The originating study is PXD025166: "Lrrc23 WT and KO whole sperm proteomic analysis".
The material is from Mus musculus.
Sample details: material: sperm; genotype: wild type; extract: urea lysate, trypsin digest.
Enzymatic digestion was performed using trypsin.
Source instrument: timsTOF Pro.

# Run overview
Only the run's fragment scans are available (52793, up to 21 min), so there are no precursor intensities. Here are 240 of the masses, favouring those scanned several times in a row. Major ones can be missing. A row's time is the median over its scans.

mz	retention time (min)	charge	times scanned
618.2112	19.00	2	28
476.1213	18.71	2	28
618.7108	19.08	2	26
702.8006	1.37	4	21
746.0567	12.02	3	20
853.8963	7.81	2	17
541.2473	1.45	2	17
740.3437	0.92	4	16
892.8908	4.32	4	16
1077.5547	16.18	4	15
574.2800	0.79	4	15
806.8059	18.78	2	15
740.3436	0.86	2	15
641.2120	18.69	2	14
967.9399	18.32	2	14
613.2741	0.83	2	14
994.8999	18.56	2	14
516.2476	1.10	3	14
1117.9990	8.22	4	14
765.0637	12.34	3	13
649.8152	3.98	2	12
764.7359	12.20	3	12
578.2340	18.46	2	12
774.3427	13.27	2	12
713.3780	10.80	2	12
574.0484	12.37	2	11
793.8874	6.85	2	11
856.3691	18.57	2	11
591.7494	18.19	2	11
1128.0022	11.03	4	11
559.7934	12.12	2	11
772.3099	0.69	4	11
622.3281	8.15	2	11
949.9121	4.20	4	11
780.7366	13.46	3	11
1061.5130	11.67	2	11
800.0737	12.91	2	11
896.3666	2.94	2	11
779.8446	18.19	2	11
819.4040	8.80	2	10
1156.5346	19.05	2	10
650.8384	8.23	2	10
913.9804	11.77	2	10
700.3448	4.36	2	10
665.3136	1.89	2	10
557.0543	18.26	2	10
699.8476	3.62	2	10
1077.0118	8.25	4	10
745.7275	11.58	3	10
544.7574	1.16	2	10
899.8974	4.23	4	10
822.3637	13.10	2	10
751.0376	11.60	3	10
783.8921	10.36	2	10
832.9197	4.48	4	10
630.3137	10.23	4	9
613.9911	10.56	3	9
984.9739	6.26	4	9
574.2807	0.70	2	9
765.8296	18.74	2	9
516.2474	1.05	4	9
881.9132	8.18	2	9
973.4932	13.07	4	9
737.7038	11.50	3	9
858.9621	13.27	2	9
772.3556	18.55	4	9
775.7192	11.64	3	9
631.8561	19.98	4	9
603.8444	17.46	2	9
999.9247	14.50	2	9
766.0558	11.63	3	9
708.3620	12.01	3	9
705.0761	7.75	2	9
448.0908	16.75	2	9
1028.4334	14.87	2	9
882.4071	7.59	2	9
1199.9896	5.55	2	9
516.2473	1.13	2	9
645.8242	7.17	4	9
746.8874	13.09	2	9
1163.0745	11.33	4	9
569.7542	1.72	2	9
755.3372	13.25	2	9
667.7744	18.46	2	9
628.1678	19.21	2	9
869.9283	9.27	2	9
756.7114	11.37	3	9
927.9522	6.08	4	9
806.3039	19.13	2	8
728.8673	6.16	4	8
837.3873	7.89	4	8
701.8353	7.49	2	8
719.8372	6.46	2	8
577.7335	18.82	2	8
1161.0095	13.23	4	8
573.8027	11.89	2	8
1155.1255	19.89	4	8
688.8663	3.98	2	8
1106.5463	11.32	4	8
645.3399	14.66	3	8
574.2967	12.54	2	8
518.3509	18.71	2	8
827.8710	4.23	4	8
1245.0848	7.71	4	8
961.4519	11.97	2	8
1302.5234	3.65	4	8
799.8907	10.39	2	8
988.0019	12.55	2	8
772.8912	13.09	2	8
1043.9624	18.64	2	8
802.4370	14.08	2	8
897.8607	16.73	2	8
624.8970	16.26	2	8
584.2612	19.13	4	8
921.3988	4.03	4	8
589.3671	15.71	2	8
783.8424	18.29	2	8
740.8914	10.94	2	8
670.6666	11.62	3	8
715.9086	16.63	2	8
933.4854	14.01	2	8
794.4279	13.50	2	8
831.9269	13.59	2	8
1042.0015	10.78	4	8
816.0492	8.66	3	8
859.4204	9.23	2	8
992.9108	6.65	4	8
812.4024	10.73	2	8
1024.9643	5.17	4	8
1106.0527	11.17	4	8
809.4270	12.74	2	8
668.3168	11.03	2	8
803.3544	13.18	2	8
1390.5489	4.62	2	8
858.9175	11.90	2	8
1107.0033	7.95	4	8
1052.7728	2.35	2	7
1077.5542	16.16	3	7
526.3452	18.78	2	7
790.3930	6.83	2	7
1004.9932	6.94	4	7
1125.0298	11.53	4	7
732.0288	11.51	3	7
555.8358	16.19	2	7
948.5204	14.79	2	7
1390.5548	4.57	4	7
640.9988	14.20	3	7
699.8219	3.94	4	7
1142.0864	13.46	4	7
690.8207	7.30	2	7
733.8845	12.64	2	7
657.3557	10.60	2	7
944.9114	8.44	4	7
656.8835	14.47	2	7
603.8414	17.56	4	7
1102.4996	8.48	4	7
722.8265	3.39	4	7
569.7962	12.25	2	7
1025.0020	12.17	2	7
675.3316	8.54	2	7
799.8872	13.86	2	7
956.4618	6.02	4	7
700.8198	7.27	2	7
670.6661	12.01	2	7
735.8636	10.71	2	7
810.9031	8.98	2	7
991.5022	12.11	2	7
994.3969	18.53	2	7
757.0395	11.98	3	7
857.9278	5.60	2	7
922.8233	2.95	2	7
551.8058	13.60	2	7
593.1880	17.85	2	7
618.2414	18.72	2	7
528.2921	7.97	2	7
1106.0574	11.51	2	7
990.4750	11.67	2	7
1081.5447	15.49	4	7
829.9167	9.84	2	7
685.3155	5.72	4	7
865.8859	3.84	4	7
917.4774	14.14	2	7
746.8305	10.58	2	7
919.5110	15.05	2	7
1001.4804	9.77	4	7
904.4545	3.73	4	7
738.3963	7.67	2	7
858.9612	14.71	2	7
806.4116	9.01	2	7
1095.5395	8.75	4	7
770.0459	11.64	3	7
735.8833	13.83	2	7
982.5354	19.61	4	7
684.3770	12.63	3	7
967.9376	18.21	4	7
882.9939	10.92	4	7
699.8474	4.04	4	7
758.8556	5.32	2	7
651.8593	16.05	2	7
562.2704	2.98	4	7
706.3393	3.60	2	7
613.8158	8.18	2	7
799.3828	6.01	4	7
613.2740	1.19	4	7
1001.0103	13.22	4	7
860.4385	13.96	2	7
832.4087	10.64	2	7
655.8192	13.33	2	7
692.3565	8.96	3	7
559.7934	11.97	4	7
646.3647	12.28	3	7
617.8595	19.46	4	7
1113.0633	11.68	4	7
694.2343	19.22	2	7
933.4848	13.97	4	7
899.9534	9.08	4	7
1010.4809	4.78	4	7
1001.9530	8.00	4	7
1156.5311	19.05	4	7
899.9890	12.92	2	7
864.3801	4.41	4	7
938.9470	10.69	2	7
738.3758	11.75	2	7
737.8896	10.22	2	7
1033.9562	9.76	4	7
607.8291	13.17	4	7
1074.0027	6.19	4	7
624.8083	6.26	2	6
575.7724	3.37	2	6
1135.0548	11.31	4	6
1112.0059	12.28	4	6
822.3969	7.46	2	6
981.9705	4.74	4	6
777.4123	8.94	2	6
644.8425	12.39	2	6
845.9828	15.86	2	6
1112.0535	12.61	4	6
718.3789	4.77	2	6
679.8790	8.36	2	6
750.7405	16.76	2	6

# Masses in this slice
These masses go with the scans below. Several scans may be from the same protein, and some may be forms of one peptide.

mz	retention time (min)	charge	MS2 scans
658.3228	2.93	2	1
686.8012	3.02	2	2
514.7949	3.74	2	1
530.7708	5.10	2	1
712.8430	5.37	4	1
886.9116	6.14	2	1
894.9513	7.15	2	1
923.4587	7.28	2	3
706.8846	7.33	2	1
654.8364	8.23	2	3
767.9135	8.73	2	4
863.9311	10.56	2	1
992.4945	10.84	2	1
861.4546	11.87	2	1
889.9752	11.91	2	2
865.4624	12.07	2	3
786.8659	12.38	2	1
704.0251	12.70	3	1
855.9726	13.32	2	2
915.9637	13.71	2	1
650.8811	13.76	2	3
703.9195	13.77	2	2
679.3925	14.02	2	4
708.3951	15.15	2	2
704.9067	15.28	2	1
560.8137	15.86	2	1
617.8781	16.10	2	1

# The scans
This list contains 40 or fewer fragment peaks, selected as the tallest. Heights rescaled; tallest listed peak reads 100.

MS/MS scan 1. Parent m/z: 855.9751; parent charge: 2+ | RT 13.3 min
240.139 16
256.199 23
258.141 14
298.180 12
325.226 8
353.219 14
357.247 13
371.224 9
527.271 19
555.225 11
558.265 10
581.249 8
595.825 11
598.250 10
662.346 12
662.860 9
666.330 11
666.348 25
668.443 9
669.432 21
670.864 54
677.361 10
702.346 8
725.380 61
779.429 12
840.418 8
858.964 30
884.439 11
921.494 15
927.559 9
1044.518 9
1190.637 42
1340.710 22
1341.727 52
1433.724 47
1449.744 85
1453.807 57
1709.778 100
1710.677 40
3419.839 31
Proposed peptide: [Carbamidomethyl]-ISLPGQMTGTPITPLK (40%); or something else (60%)
Labelled peaks:
240.139: b2-H2O
258.141: b2
353.219: b3-H2O
357.247: y3
371.224: b3
662.346: y13-NH3++
668.443: y6
670.864: y13++
927.559: y9
1340.710: y13
1433.724: b14-H2O
1453.807: y14

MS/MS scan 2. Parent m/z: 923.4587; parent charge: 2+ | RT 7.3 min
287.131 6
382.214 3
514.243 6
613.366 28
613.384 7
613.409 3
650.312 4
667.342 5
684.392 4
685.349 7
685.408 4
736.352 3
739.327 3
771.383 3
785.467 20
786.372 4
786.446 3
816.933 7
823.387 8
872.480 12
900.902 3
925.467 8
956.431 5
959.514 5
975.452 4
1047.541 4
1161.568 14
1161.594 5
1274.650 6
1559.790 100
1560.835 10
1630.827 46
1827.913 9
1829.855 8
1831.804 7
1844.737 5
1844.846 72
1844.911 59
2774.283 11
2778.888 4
Proposed peptide: [Carbamidomethyl]-SAAPSTLDSSSTAPAQLGK (70%); or something else (30%)
Labelled peaks:
287.131: b3
613.366: y6
667.342: b7-H2O
684.392: y7
685.349: b7
771.383: y16-H2O++
872.480: y9
956.431: b10-H2O
959.514: y10
1161.568: y12
1274.650: y13
1559.790: y16
1630.827: y17

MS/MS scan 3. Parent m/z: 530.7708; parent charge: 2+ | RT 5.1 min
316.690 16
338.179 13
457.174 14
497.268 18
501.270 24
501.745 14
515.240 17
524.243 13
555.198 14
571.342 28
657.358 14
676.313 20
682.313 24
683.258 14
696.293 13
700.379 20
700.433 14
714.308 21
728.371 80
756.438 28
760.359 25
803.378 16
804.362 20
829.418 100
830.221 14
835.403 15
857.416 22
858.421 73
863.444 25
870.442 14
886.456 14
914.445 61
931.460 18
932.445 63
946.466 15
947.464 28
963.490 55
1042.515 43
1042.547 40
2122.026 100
Proposed peptide: PTRPFEEGK (98%)
Labelled peaks:
338.179: b3-NH3
700.379: a6
728.371: b6
829.418: a7
857.416: b7
914.445: b8
946.466: y8-NH3
963.490: y8

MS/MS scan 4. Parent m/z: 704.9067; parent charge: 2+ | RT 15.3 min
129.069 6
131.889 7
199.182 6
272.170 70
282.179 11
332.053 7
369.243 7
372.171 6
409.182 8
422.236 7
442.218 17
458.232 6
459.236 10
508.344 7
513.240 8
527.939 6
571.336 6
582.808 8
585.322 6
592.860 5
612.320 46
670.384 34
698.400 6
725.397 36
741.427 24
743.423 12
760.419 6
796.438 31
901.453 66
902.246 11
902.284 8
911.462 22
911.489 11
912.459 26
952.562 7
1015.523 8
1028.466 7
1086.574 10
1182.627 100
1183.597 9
Proposed peptide: LLPALC[Carbamidomethyl]AVLADPR (90%)
Labelled peaks:
199.182: a2
272.170: y2
282.179: int. LPA
442.218: y8-H2O++
458.232: y4
508.344: b5
582.808: y11-H2O++
670.384: y6
741.427: y7
901.453: y8
1182.627: y11

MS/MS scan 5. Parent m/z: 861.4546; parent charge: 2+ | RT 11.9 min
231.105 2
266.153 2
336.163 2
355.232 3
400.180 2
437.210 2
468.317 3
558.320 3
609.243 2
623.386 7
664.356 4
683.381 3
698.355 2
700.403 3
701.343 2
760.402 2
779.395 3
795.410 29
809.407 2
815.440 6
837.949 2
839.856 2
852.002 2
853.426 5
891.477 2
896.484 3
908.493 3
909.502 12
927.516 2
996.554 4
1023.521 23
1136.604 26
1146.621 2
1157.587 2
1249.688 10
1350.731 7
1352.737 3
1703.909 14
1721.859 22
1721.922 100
Proposed peptide: GNSLTLIDLPGHESLR (90%)
Labelled peaks:
698.355: y6
795.410: y7
908.493: y8
909.502: b9-H2O
927.516: b9
1023.521: y9
1136.604: y10
1249.688: y11
1350.731: y12
1721.922: precursor

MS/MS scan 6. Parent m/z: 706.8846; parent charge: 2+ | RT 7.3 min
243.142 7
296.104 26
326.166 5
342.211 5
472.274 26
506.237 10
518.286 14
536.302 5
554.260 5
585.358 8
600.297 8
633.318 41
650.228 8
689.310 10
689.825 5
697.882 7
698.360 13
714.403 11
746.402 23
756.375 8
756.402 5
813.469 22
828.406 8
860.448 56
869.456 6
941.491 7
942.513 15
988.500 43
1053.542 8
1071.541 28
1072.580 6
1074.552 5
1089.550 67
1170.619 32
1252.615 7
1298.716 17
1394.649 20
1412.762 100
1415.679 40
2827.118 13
Proposed peptide: [Carbamidomethyl]-GKVEEVELPVEK (70%); or GK[Carbamidomethyl]VEEVELPVEK (10%); or something else (20%)
The peaks do not settle the modification site.
Labelled peaks for the first candidate:
243.142: b2
342.211: b3
472.274: y4
585.358: y5
600.297: b5
697.882: precursor-H2O++
714.403: y6
813.469: y7
828.406: b7
941.491: b8
942.513: y8
1053.542: y9-H2O
1170.619: y10
1298.716: y11
1412.762: precursor

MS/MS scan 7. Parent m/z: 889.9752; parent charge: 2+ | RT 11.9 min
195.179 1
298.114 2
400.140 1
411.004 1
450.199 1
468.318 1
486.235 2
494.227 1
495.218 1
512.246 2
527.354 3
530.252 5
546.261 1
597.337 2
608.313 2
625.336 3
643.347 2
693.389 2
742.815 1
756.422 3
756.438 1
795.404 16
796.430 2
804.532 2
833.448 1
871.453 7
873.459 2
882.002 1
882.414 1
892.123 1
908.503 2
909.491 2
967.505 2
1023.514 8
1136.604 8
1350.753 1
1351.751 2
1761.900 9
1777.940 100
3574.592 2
Proposed peptide: [Carbamidomethyl]-GNSLTLIDLPGHESLR (35%); or something else (65%)
Labelled peaks:
298.114: b3-H2O
512.246: b5-H2O
530.252: b5
625.336: b6-H2O
643.347: b6
756.422: b7
795.404: y7
871.453: b8
908.503: y8
967.505: b9-NH3
1023.514: y9
1136.604: y10
1350.753: y12
1351.751: y12 isotope

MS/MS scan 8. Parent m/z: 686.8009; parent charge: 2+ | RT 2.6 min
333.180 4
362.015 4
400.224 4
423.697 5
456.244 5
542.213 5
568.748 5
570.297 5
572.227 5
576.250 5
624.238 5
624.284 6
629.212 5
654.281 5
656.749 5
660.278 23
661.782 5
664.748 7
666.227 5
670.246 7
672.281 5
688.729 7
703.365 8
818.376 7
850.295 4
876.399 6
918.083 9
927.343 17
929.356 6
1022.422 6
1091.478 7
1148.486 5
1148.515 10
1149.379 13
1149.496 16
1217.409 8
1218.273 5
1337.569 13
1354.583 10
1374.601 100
Proposed peptide: SHGSEGDGAEIGEK (90%)
Labelled peaks:
333.180: y3
670.246: b7
703.365: y7
818.376: y8
927.343: b10
1022.422: b11-H2O
1091.478: y11
1148.515: y12

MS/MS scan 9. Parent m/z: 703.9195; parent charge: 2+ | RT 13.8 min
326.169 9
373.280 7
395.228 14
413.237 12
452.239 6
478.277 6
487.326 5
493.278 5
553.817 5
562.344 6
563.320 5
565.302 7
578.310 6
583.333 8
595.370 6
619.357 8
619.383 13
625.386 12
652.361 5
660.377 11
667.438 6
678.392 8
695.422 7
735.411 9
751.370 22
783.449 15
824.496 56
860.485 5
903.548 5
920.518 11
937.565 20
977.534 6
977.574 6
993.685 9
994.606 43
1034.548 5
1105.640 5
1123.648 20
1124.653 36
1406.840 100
Proposed peptide: LGIEGLSLHNILK (99%)
Labelled peaks:
373.280: y3
395.228: b4-H2O
413.237: b4
478.277: int. LHNI
487.326: y4
553.817: y10-NH3++
652.361: b7-H2O
695.422: precursor-NH3++
783.449: b8
824.496: y7
920.518: b9
937.565: y8
977.574: y9-NH3
994.606: y9
1034.548: b10
1105.640: y10-H2O
1123.648: y10
1406.840: precursor

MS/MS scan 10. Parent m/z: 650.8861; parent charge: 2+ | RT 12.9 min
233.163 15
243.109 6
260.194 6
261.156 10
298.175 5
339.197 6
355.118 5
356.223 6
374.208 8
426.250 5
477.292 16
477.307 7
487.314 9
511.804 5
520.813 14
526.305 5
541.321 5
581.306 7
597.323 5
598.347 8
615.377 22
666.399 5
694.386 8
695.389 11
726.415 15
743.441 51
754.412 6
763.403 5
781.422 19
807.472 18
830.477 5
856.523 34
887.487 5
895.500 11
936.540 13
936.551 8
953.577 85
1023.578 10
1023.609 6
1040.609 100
Proposed peptide: FLSPLQQNLLK (99%)
Labelled peaks:
233.163: a2
243.109: int. QN
260.194: y2
261.156: b2
298.175: int. LSP
477.292: y8++
487.314: y4
511.804: y9-H2O++
520.813: y9++
581.306: int. PLQQN
598.347: y5-NH3
615.377: y5
694.386: int. PLQQNL
726.415: y6-NH3
743.441: y6
856.523: y7
936.551: y8-NH3
953.577: y8
1023.578: b9-H2O
1040.609: y9

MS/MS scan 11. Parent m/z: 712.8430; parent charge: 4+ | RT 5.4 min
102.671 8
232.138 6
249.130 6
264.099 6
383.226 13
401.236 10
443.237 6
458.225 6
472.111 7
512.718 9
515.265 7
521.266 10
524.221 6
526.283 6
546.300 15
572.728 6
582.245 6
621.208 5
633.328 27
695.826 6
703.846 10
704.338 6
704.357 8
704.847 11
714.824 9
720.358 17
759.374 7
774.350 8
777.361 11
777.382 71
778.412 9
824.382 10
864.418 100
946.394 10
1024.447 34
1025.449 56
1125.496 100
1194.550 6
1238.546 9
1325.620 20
Proposed peptide: unknown

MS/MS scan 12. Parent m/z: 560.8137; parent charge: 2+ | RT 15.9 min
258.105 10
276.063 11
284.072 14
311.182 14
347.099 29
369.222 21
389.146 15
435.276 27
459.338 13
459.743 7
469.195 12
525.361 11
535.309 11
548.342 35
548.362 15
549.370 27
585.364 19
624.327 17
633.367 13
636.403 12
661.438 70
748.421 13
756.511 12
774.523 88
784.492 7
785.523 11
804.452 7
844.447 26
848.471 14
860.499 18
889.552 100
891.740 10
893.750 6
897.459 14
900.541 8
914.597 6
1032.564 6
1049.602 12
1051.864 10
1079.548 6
Proposed peptide: AC[Carbamidomethyl]DLLLFLR (99%)
Labelled peaks:
276.063: int. C[Carbamidomethyl]D
347.099: b3
389.146: int. C[Carbamidomethyl]DL
435.276: y3
548.362: y4
661.438: y5
774.523: y6
889.552: y7
1032.564: y8-NH3

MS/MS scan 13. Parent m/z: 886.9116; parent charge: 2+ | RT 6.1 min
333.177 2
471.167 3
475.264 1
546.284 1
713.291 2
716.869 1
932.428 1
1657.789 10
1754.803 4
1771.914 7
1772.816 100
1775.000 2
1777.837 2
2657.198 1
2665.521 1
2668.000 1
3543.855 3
Proposed peptide: DPEEIEKEEQAAAE[Carbamidomethyl]K (35%); or something else (65%)
Labelled peaks:
333.177: y2
471.167: b4
546.284: y5
713.291: b6
932.428: y8
1657.789: y14
1772.816: precursor

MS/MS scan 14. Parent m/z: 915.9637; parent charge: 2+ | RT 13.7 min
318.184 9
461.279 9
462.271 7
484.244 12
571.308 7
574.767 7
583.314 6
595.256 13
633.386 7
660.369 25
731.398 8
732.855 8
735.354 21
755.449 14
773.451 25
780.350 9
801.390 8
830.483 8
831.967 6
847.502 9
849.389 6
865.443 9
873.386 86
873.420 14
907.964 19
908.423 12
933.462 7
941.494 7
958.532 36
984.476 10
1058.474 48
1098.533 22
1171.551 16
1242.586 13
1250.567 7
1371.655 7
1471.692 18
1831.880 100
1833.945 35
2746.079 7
Proposed peptide: VFLTQALGQPSLHC[Carbamidomethyl]PY (90%)
Labelled peaks:
461.279: b4
660.369: b6
755.449: b7-H2O
773.451: b7
830.483: b8
873.386: y7
941.494: b9-NH3
958.532: b9
1058.474: y9
1171.551: y10
1242.586: y11
1471.692: y13

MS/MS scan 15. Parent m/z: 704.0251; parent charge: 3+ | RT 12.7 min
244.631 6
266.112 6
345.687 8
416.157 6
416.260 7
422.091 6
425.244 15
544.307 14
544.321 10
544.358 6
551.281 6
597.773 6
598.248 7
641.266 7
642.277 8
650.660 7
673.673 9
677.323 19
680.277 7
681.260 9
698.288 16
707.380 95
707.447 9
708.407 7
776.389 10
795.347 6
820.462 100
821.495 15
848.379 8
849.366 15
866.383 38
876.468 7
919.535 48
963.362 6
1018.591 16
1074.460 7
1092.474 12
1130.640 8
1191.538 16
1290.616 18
Proposed peptide: TGPC[Carbamidomethyl]PQGPAPEVVIYQQLR (99%)
Labelled peaks:
345.687: y5-NH3++
416.157: b4
416.260: y3
544.321: y4
641.266: b6
680.277: b7-H2O
681.260: b7-NH3
698.288: b7
707.380: y5
795.347: b8
820.462: y6
848.379: b9-H2O
849.366: b9-NH3
866.383: b9
919.535: y7
1018.591: y8
1074.460: b11-H2O
1092.474: b11
1191.538: b12
1290.616: b13

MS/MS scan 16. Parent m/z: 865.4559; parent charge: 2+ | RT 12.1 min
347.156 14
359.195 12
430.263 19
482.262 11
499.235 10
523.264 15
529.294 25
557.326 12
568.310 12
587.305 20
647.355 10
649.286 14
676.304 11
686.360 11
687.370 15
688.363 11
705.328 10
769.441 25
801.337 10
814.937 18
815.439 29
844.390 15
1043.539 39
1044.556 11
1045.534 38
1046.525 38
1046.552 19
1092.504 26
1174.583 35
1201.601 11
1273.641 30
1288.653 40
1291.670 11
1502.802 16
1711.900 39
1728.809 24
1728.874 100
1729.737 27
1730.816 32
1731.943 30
Proposed peptide: [Carbamidomethyl]-AVTISGTPDAIIQC[Carbamidomethyl]VK (35%); or something else (65%)
Labelled peaks:
529.294: b5
568.310: b6-H2O
647.355: y5
687.370: b7
1043.539: y9
1201.601: y11
1288.653: y12
1502.802: y14

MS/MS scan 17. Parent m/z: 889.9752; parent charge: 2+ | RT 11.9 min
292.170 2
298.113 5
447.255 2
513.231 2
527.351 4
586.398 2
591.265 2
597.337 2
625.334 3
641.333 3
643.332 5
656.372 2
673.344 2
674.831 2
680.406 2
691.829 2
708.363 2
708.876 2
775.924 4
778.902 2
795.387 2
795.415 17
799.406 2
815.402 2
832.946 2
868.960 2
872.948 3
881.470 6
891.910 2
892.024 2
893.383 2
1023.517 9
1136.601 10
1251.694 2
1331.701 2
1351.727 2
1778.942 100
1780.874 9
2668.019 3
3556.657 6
Proposed peptide: [Carbamidomethyl]-GNSLTLIDLPGHESLR (40%); or something else (60%)
Labelled peaks:
298.113: b3-H2O
513.231: b5-NH3
625.334: b6-H2O
641.333: y5
643.332: b6
775.924: y14++
832.946: y15++
1023.517: y9
1136.601: y10

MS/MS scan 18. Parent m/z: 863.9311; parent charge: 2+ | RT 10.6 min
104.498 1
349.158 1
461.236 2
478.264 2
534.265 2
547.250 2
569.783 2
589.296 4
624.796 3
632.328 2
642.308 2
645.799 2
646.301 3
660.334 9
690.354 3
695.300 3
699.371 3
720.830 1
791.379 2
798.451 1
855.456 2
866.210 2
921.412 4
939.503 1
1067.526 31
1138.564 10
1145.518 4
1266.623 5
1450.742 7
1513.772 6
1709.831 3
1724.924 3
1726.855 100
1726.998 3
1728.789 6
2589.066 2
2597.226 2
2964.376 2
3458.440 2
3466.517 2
Proposed peptide: FEALQAPAC[Carbamidomethyl]HENLVK (90%)
Labelled peaks:
461.236: b4
534.265: y9++
569.783: y10++
589.296: b5
660.334: b6
690.354: y12++
1067.526: y9
1138.564: y10
1266.623: y11
1450.742: y13
1726.855: precursor

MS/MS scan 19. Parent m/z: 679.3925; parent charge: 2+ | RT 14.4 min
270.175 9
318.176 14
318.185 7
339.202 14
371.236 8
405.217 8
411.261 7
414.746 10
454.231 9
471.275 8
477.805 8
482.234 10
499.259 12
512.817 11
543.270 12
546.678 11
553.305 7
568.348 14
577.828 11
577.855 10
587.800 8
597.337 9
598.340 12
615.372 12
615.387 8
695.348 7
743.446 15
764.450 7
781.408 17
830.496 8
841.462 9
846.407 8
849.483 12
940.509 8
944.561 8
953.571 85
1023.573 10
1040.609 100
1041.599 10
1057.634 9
Proposed peptide: [Carbamidomethyl]-FLSPLQQNLLK (35%); or something else (65%)
Labelled peaks:
318.185: b2
405.217: b3
411.261: int. LSPL
568.348: y10-H2O++
597.337: b5-H2O
615.387: y5
743.446: y6
953.571: y8
1040.609: y9

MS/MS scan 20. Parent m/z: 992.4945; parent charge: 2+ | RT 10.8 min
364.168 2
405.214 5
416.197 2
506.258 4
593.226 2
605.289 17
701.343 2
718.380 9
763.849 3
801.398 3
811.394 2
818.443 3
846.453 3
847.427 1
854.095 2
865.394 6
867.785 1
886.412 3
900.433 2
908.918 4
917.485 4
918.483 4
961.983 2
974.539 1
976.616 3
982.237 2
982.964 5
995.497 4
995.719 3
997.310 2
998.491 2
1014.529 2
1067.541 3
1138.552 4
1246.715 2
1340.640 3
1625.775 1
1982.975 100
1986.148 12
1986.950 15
Proposed peptide: [Carbamidomethyl]-TVFEALQAPAC[Carbamidomethyl]HENLVK (40%); or something else (60%)
Labelled peaks:
405.214: b3
605.289: b5
718.380: b6
900.433: b8-NH3
917.485: b8
918.483: b8 isotope
1014.529: b9
1067.541: y9
1138.552: y10

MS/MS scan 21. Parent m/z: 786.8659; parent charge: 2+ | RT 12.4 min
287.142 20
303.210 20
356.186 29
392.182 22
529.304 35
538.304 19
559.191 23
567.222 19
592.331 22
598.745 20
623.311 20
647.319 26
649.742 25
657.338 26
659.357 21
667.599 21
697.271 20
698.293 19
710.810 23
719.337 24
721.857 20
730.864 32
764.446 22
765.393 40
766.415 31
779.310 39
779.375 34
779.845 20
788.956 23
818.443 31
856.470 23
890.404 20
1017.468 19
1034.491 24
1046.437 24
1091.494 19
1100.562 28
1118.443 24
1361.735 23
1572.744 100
Proposed peptide: YDIFQDFDPEKR (90%)
Labelled peaks:
303.210: y2
392.182: b3
529.304: y4
1017.468: y8-NH3
1034.491: y8

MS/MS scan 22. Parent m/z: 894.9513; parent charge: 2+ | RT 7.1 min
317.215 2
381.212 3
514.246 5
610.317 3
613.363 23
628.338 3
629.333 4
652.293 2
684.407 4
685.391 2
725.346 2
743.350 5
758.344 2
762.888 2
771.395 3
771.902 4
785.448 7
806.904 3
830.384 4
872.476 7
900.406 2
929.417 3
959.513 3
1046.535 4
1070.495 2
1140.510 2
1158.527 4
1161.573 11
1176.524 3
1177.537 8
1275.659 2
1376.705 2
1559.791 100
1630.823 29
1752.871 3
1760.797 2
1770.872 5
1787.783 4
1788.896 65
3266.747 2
Proposed peptide: SAAPSTLDSSSTAPAQLGK (99%)
Labelled peaks:
317.215: y3
514.246: int. PSTLD
610.317: b7-H2O
613.363: y6
628.338: b7
684.407: y7
725.346: b8-H2O
743.350: b8
771.395: y16-H2O++
771.902: y16-H2O++ isotope
785.448: y8
806.904: y17-H2O++
830.384: b9
872.476: y9
959.513: y10
1046.535: y11
1158.527: b13-H2O
1161.573: y12
1176.524: b13
1559.791: y16
1630.823: y17
1788.896: precursor

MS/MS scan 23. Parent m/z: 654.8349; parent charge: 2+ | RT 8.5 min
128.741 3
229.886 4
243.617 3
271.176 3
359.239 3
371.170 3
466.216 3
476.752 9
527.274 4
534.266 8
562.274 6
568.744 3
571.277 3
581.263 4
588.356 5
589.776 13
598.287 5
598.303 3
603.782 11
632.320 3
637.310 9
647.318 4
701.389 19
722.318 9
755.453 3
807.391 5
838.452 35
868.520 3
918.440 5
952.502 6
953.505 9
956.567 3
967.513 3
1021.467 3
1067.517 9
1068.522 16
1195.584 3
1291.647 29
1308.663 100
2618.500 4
Proposed peptide: LQDNHNVEALR (99%)
Labelled peaks:
271.176: y2-NH3
359.239: y3
476.752: y8++
534.266: y9++
589.776: y10-NH3++
598.287: y10++
701.389: y6
722.318: b6
838.452: y7
952.502: y8
1021.467: b9
1067.517: y9
1195.584: y10
1308.663: precursor

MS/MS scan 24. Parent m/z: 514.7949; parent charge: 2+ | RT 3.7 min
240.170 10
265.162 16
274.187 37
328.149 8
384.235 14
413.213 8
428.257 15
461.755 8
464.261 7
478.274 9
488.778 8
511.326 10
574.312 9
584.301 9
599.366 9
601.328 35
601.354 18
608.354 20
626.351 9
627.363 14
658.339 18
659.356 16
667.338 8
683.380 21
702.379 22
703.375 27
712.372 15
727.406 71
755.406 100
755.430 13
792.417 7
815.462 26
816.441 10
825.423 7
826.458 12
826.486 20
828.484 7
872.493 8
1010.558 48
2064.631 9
Proposed peptide: [Carbamidomethyl]-RLTPTEVR (75%); or something else (25%)
Labelled peaks:
274.187: y2
328.149: int. PTE
428.257: b3
584.301: y5-NH3
601.328: y5
608.354: b5-H2O
626.351: b5
702.379: y6
727.406: a6
755.406: b6
815.462: y7

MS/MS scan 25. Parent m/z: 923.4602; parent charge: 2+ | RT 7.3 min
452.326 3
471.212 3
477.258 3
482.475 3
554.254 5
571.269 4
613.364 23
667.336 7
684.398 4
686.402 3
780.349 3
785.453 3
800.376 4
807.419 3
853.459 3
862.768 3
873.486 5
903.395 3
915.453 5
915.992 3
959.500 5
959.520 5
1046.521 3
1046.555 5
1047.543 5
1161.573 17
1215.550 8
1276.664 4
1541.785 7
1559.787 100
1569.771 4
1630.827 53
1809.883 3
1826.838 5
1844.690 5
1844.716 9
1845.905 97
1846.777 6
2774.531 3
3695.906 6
Against scan 22, this peptide measures about 57.02 Da heavier. Shared peaks include that scan's y6, y7, y8, y10, y11, y12, y16 and y17. Shifted by that mass: scan 22's b8 to 800.376.
Proposed peptide: [Carbamidomethyl]-SAAPSTLDSSSTAPAQLGK (70%); or something else (30%)
Labelled peaks:
471.212: b5
554.254: b6-H2O
613.364: y6
667.336: b7-H2O
684.398: y7
785.453: y8
800.376: b8
807.419: y17-NH3++
959.520: y10
1046.555: y11
1161.573: y12
1215.550: b13-H2O
1541.785: y16-H2O
1559.787: y16
1630.827: y17
1845.905: precursor

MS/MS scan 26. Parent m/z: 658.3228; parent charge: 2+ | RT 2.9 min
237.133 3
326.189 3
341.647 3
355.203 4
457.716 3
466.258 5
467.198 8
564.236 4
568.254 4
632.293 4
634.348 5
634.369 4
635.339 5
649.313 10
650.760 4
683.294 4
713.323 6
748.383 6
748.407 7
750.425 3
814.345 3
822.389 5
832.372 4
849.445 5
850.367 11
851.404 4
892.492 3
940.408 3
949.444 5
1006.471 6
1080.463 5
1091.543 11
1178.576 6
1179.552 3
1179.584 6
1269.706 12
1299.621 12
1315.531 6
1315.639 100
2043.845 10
Proposed peptide: HSNQTNPAVGYK (99%)
Labelled peaks:
341.647: b6++
466.258: y4
467.198: b4
568.254: b5
634.348: y6
649.313: precursor-H2O++
748.407: y7
832.372: b8-H2O
849.445: y8
850.367: b8
949.444: b9
1006.471: b10
1091.543: y10
1178.576: y11
1179.584: y11 isotope
1315.639: precursor

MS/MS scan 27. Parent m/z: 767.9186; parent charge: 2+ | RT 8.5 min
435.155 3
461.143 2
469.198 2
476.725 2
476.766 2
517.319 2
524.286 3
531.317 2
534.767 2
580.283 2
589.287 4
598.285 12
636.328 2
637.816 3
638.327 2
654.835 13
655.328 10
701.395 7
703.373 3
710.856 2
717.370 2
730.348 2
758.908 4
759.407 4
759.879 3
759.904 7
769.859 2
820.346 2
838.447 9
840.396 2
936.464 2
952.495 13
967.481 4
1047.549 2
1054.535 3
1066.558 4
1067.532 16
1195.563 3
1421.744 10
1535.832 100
Relative to scan 23, the neutral mass is about 226.17 Da heavier. The peaks in common include scan 23's y6, y7, y8, y9, y10 and y10++.
Proposed peptide: LLLQDNHNVEALR (99%)
Labelled peaks:
524.286: b9++
580.283: b10-NH3++
589.287: y10-H2O++
598.285: y10++
654.835: y11++
701.395: y6
758.908: precursor-H2O++
759.407: precursor-NH3++
759.904: precursor-NH3++ isotope
838.447: y7
952.495: y8
1047.549: b9
1067.532: y9
1195.563: y10
1421.744: y12

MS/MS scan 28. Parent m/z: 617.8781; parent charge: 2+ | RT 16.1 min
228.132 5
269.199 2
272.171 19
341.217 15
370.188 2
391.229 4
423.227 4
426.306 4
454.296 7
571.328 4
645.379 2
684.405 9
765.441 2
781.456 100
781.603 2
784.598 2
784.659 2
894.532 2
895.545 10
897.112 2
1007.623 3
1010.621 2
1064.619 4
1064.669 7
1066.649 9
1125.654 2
Proposed peptide: [Carbamidomethyl]-LGLIPILADPR (70%); or something else (30%)
Labelled peaks:
228.132: b2
272.171: y2
341.217: b3
391.229: y7++
426.306: a4
454.296: b4
571.328: y5
684.405: y6
781.456: y7
894.532: y8
1007.623: y9

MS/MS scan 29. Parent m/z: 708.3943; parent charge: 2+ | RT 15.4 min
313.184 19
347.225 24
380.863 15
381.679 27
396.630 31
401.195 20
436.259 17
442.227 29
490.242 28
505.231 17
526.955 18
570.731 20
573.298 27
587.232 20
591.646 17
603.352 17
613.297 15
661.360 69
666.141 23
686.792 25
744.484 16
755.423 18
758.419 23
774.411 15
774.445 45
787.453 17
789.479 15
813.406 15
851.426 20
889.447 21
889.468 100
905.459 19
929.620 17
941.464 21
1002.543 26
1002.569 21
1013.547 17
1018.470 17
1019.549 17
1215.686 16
Proposed peptide: SLAAALDILNSATR (90%)
Labelled peaks:
661.360: y6
755.423: b8
774.445: y7
889.468: y8
1002.569: y9
1215.686: y12

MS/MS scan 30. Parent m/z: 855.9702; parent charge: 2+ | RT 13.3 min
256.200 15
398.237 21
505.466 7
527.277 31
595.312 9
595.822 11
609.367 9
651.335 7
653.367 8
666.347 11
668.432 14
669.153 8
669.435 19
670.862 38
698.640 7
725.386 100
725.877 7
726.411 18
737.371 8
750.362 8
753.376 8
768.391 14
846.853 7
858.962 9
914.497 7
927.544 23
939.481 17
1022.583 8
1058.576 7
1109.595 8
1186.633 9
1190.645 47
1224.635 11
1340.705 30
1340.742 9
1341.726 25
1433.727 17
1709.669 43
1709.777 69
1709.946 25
Proposed peptide: [Carbamidomethyl]-ISLPGQMTGTPITPLK (35%); or something else (65%)
Labelled peaks:
653.367: b6
668.432: y6
670.862: y13++
927.544: y9
1058.576: y10
1186.633: y11
1340.742: y13
1433.727: b14-H2O

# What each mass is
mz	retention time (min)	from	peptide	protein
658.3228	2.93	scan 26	HSNQTNPAVGYK	Ttc21b
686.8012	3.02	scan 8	SHGSEGDGAEIGEK	Dync2li1
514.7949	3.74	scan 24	[Carbamidomethyl]-RLTPTEVR (uncertain)	Psma2, if the peptide is right
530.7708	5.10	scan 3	PTRPFEEGK	Gorasp2
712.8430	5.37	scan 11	not assigned	-
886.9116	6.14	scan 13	DPEEIEKEEQAAAE[Carbamidomethyl]K (only a guess)	Rpsa, if the peptide is right
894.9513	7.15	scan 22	SAAPSTLDSSSTAPAQLGK	Srprb
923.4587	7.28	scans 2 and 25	[Carbamidomethyl]-SAAPSTLDSSSTAPAQLGK (uncertain)	Srprb, if the peptide is right
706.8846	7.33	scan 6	[Carbamidomethyl]-GKVEEVELPVEK (uncertain)	Prmt1 (or a close relative), if the peptide is right
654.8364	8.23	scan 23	LQDNHNVEALR	Ttc21b
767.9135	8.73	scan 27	LLLQDNHNVEALR	Ttc21b
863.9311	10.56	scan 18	FEALQAPAC[Carbamidomethyl]HENLVK	Ap2a2
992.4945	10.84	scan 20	[Carbamidomethyl]-TVFEALQAPAC[Carbamidomethyl]HENLVK (only a guess)	Ap2a2, if the peptide is right
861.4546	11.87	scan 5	GNSLTLIDLPGHESLR	Srprb
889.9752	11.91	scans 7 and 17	[Carbamidomethyl]-GNSLTLIDLPGHESLR (only a guess)	Srprb, if the peptide is right
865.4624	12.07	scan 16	[Carbamidomethyl]-AVTISGTPDAIIQC[Carbamidomethyl]VK (only a guess)	Pcbp3, if the peptide is right
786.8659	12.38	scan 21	YDIFQDFDPEKR	Dync2li1
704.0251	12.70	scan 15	TGPC[Carbamidomethyl]PQGPAPEVVIYQQLR	Ptgr1
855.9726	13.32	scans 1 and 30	[Carbamidomethyl]-ISLPGQMTGTPITPLK (only a guess)	Gorasp2, if the peptide is right
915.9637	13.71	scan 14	VFLTQALGQPSLHC[Carbamidomethyl]PY	Brat1
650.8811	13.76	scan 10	FLSPLQQNLLK	Uggt1
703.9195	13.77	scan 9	LGIEGLSLHNILK	Uggt1
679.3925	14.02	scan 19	[Carbamidomethyl]-FLSPLQQNLLK (only a guess)	Uggt1, if the peptide is right
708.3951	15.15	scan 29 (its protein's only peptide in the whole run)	SLAAALDILNSATR	Fbxo30 (rests on one peptide)
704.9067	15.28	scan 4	LLPALC[Carbamidomethyl]AVLADPR	Brat1
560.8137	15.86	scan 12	AC[Carbamidomethyl]DLLLFLR	Brat1
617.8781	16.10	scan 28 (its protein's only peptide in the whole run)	[Carbamidomethyl]-LGLIPILADPR (uncertain)	Polr1c, if the peptide is right (rests on one peptide)

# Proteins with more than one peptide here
- Scans 4, 12 and 14: 3 peptides of Integrator complex assembly factor BRAT1 (Brat1, Q8C3R1). These scans cover residues 8-20, 661-676 and 720-728 of its 822 residues.
- Scans 5 and 22: 2 peptides of Signal recognition particle receptor subunit beta (Srprb, P47758). These scans cover residues 108-123 and 207-225 of its 269 residues. Scans 2, 7, 17 and 25 may belong here too.
- Scans 8 and 21: 2 peptides of Cytoplasmic dynein 2 light intermediate chain 1 (Dync2li1, Q8K0T2). These scans cover residues 19-32 and 188-199 of its 351 residues.
- Scans 9 and 10: 2 peptides of UDP-glucose:glycoprotein glucosyltransferase 1 (Uggt1, Q6P5E4). These scans cover residues 109-119 and 427-439 of its 1551 residues. Scan 19 may belong here too.
- Scans 23, 26 and 27: 3 peptides of Tetratricopeptide repeat protein 21B (Ttc21b, Q0HA38). These scans cover residues 238-250 and 1259-1270 of its 1315 residues.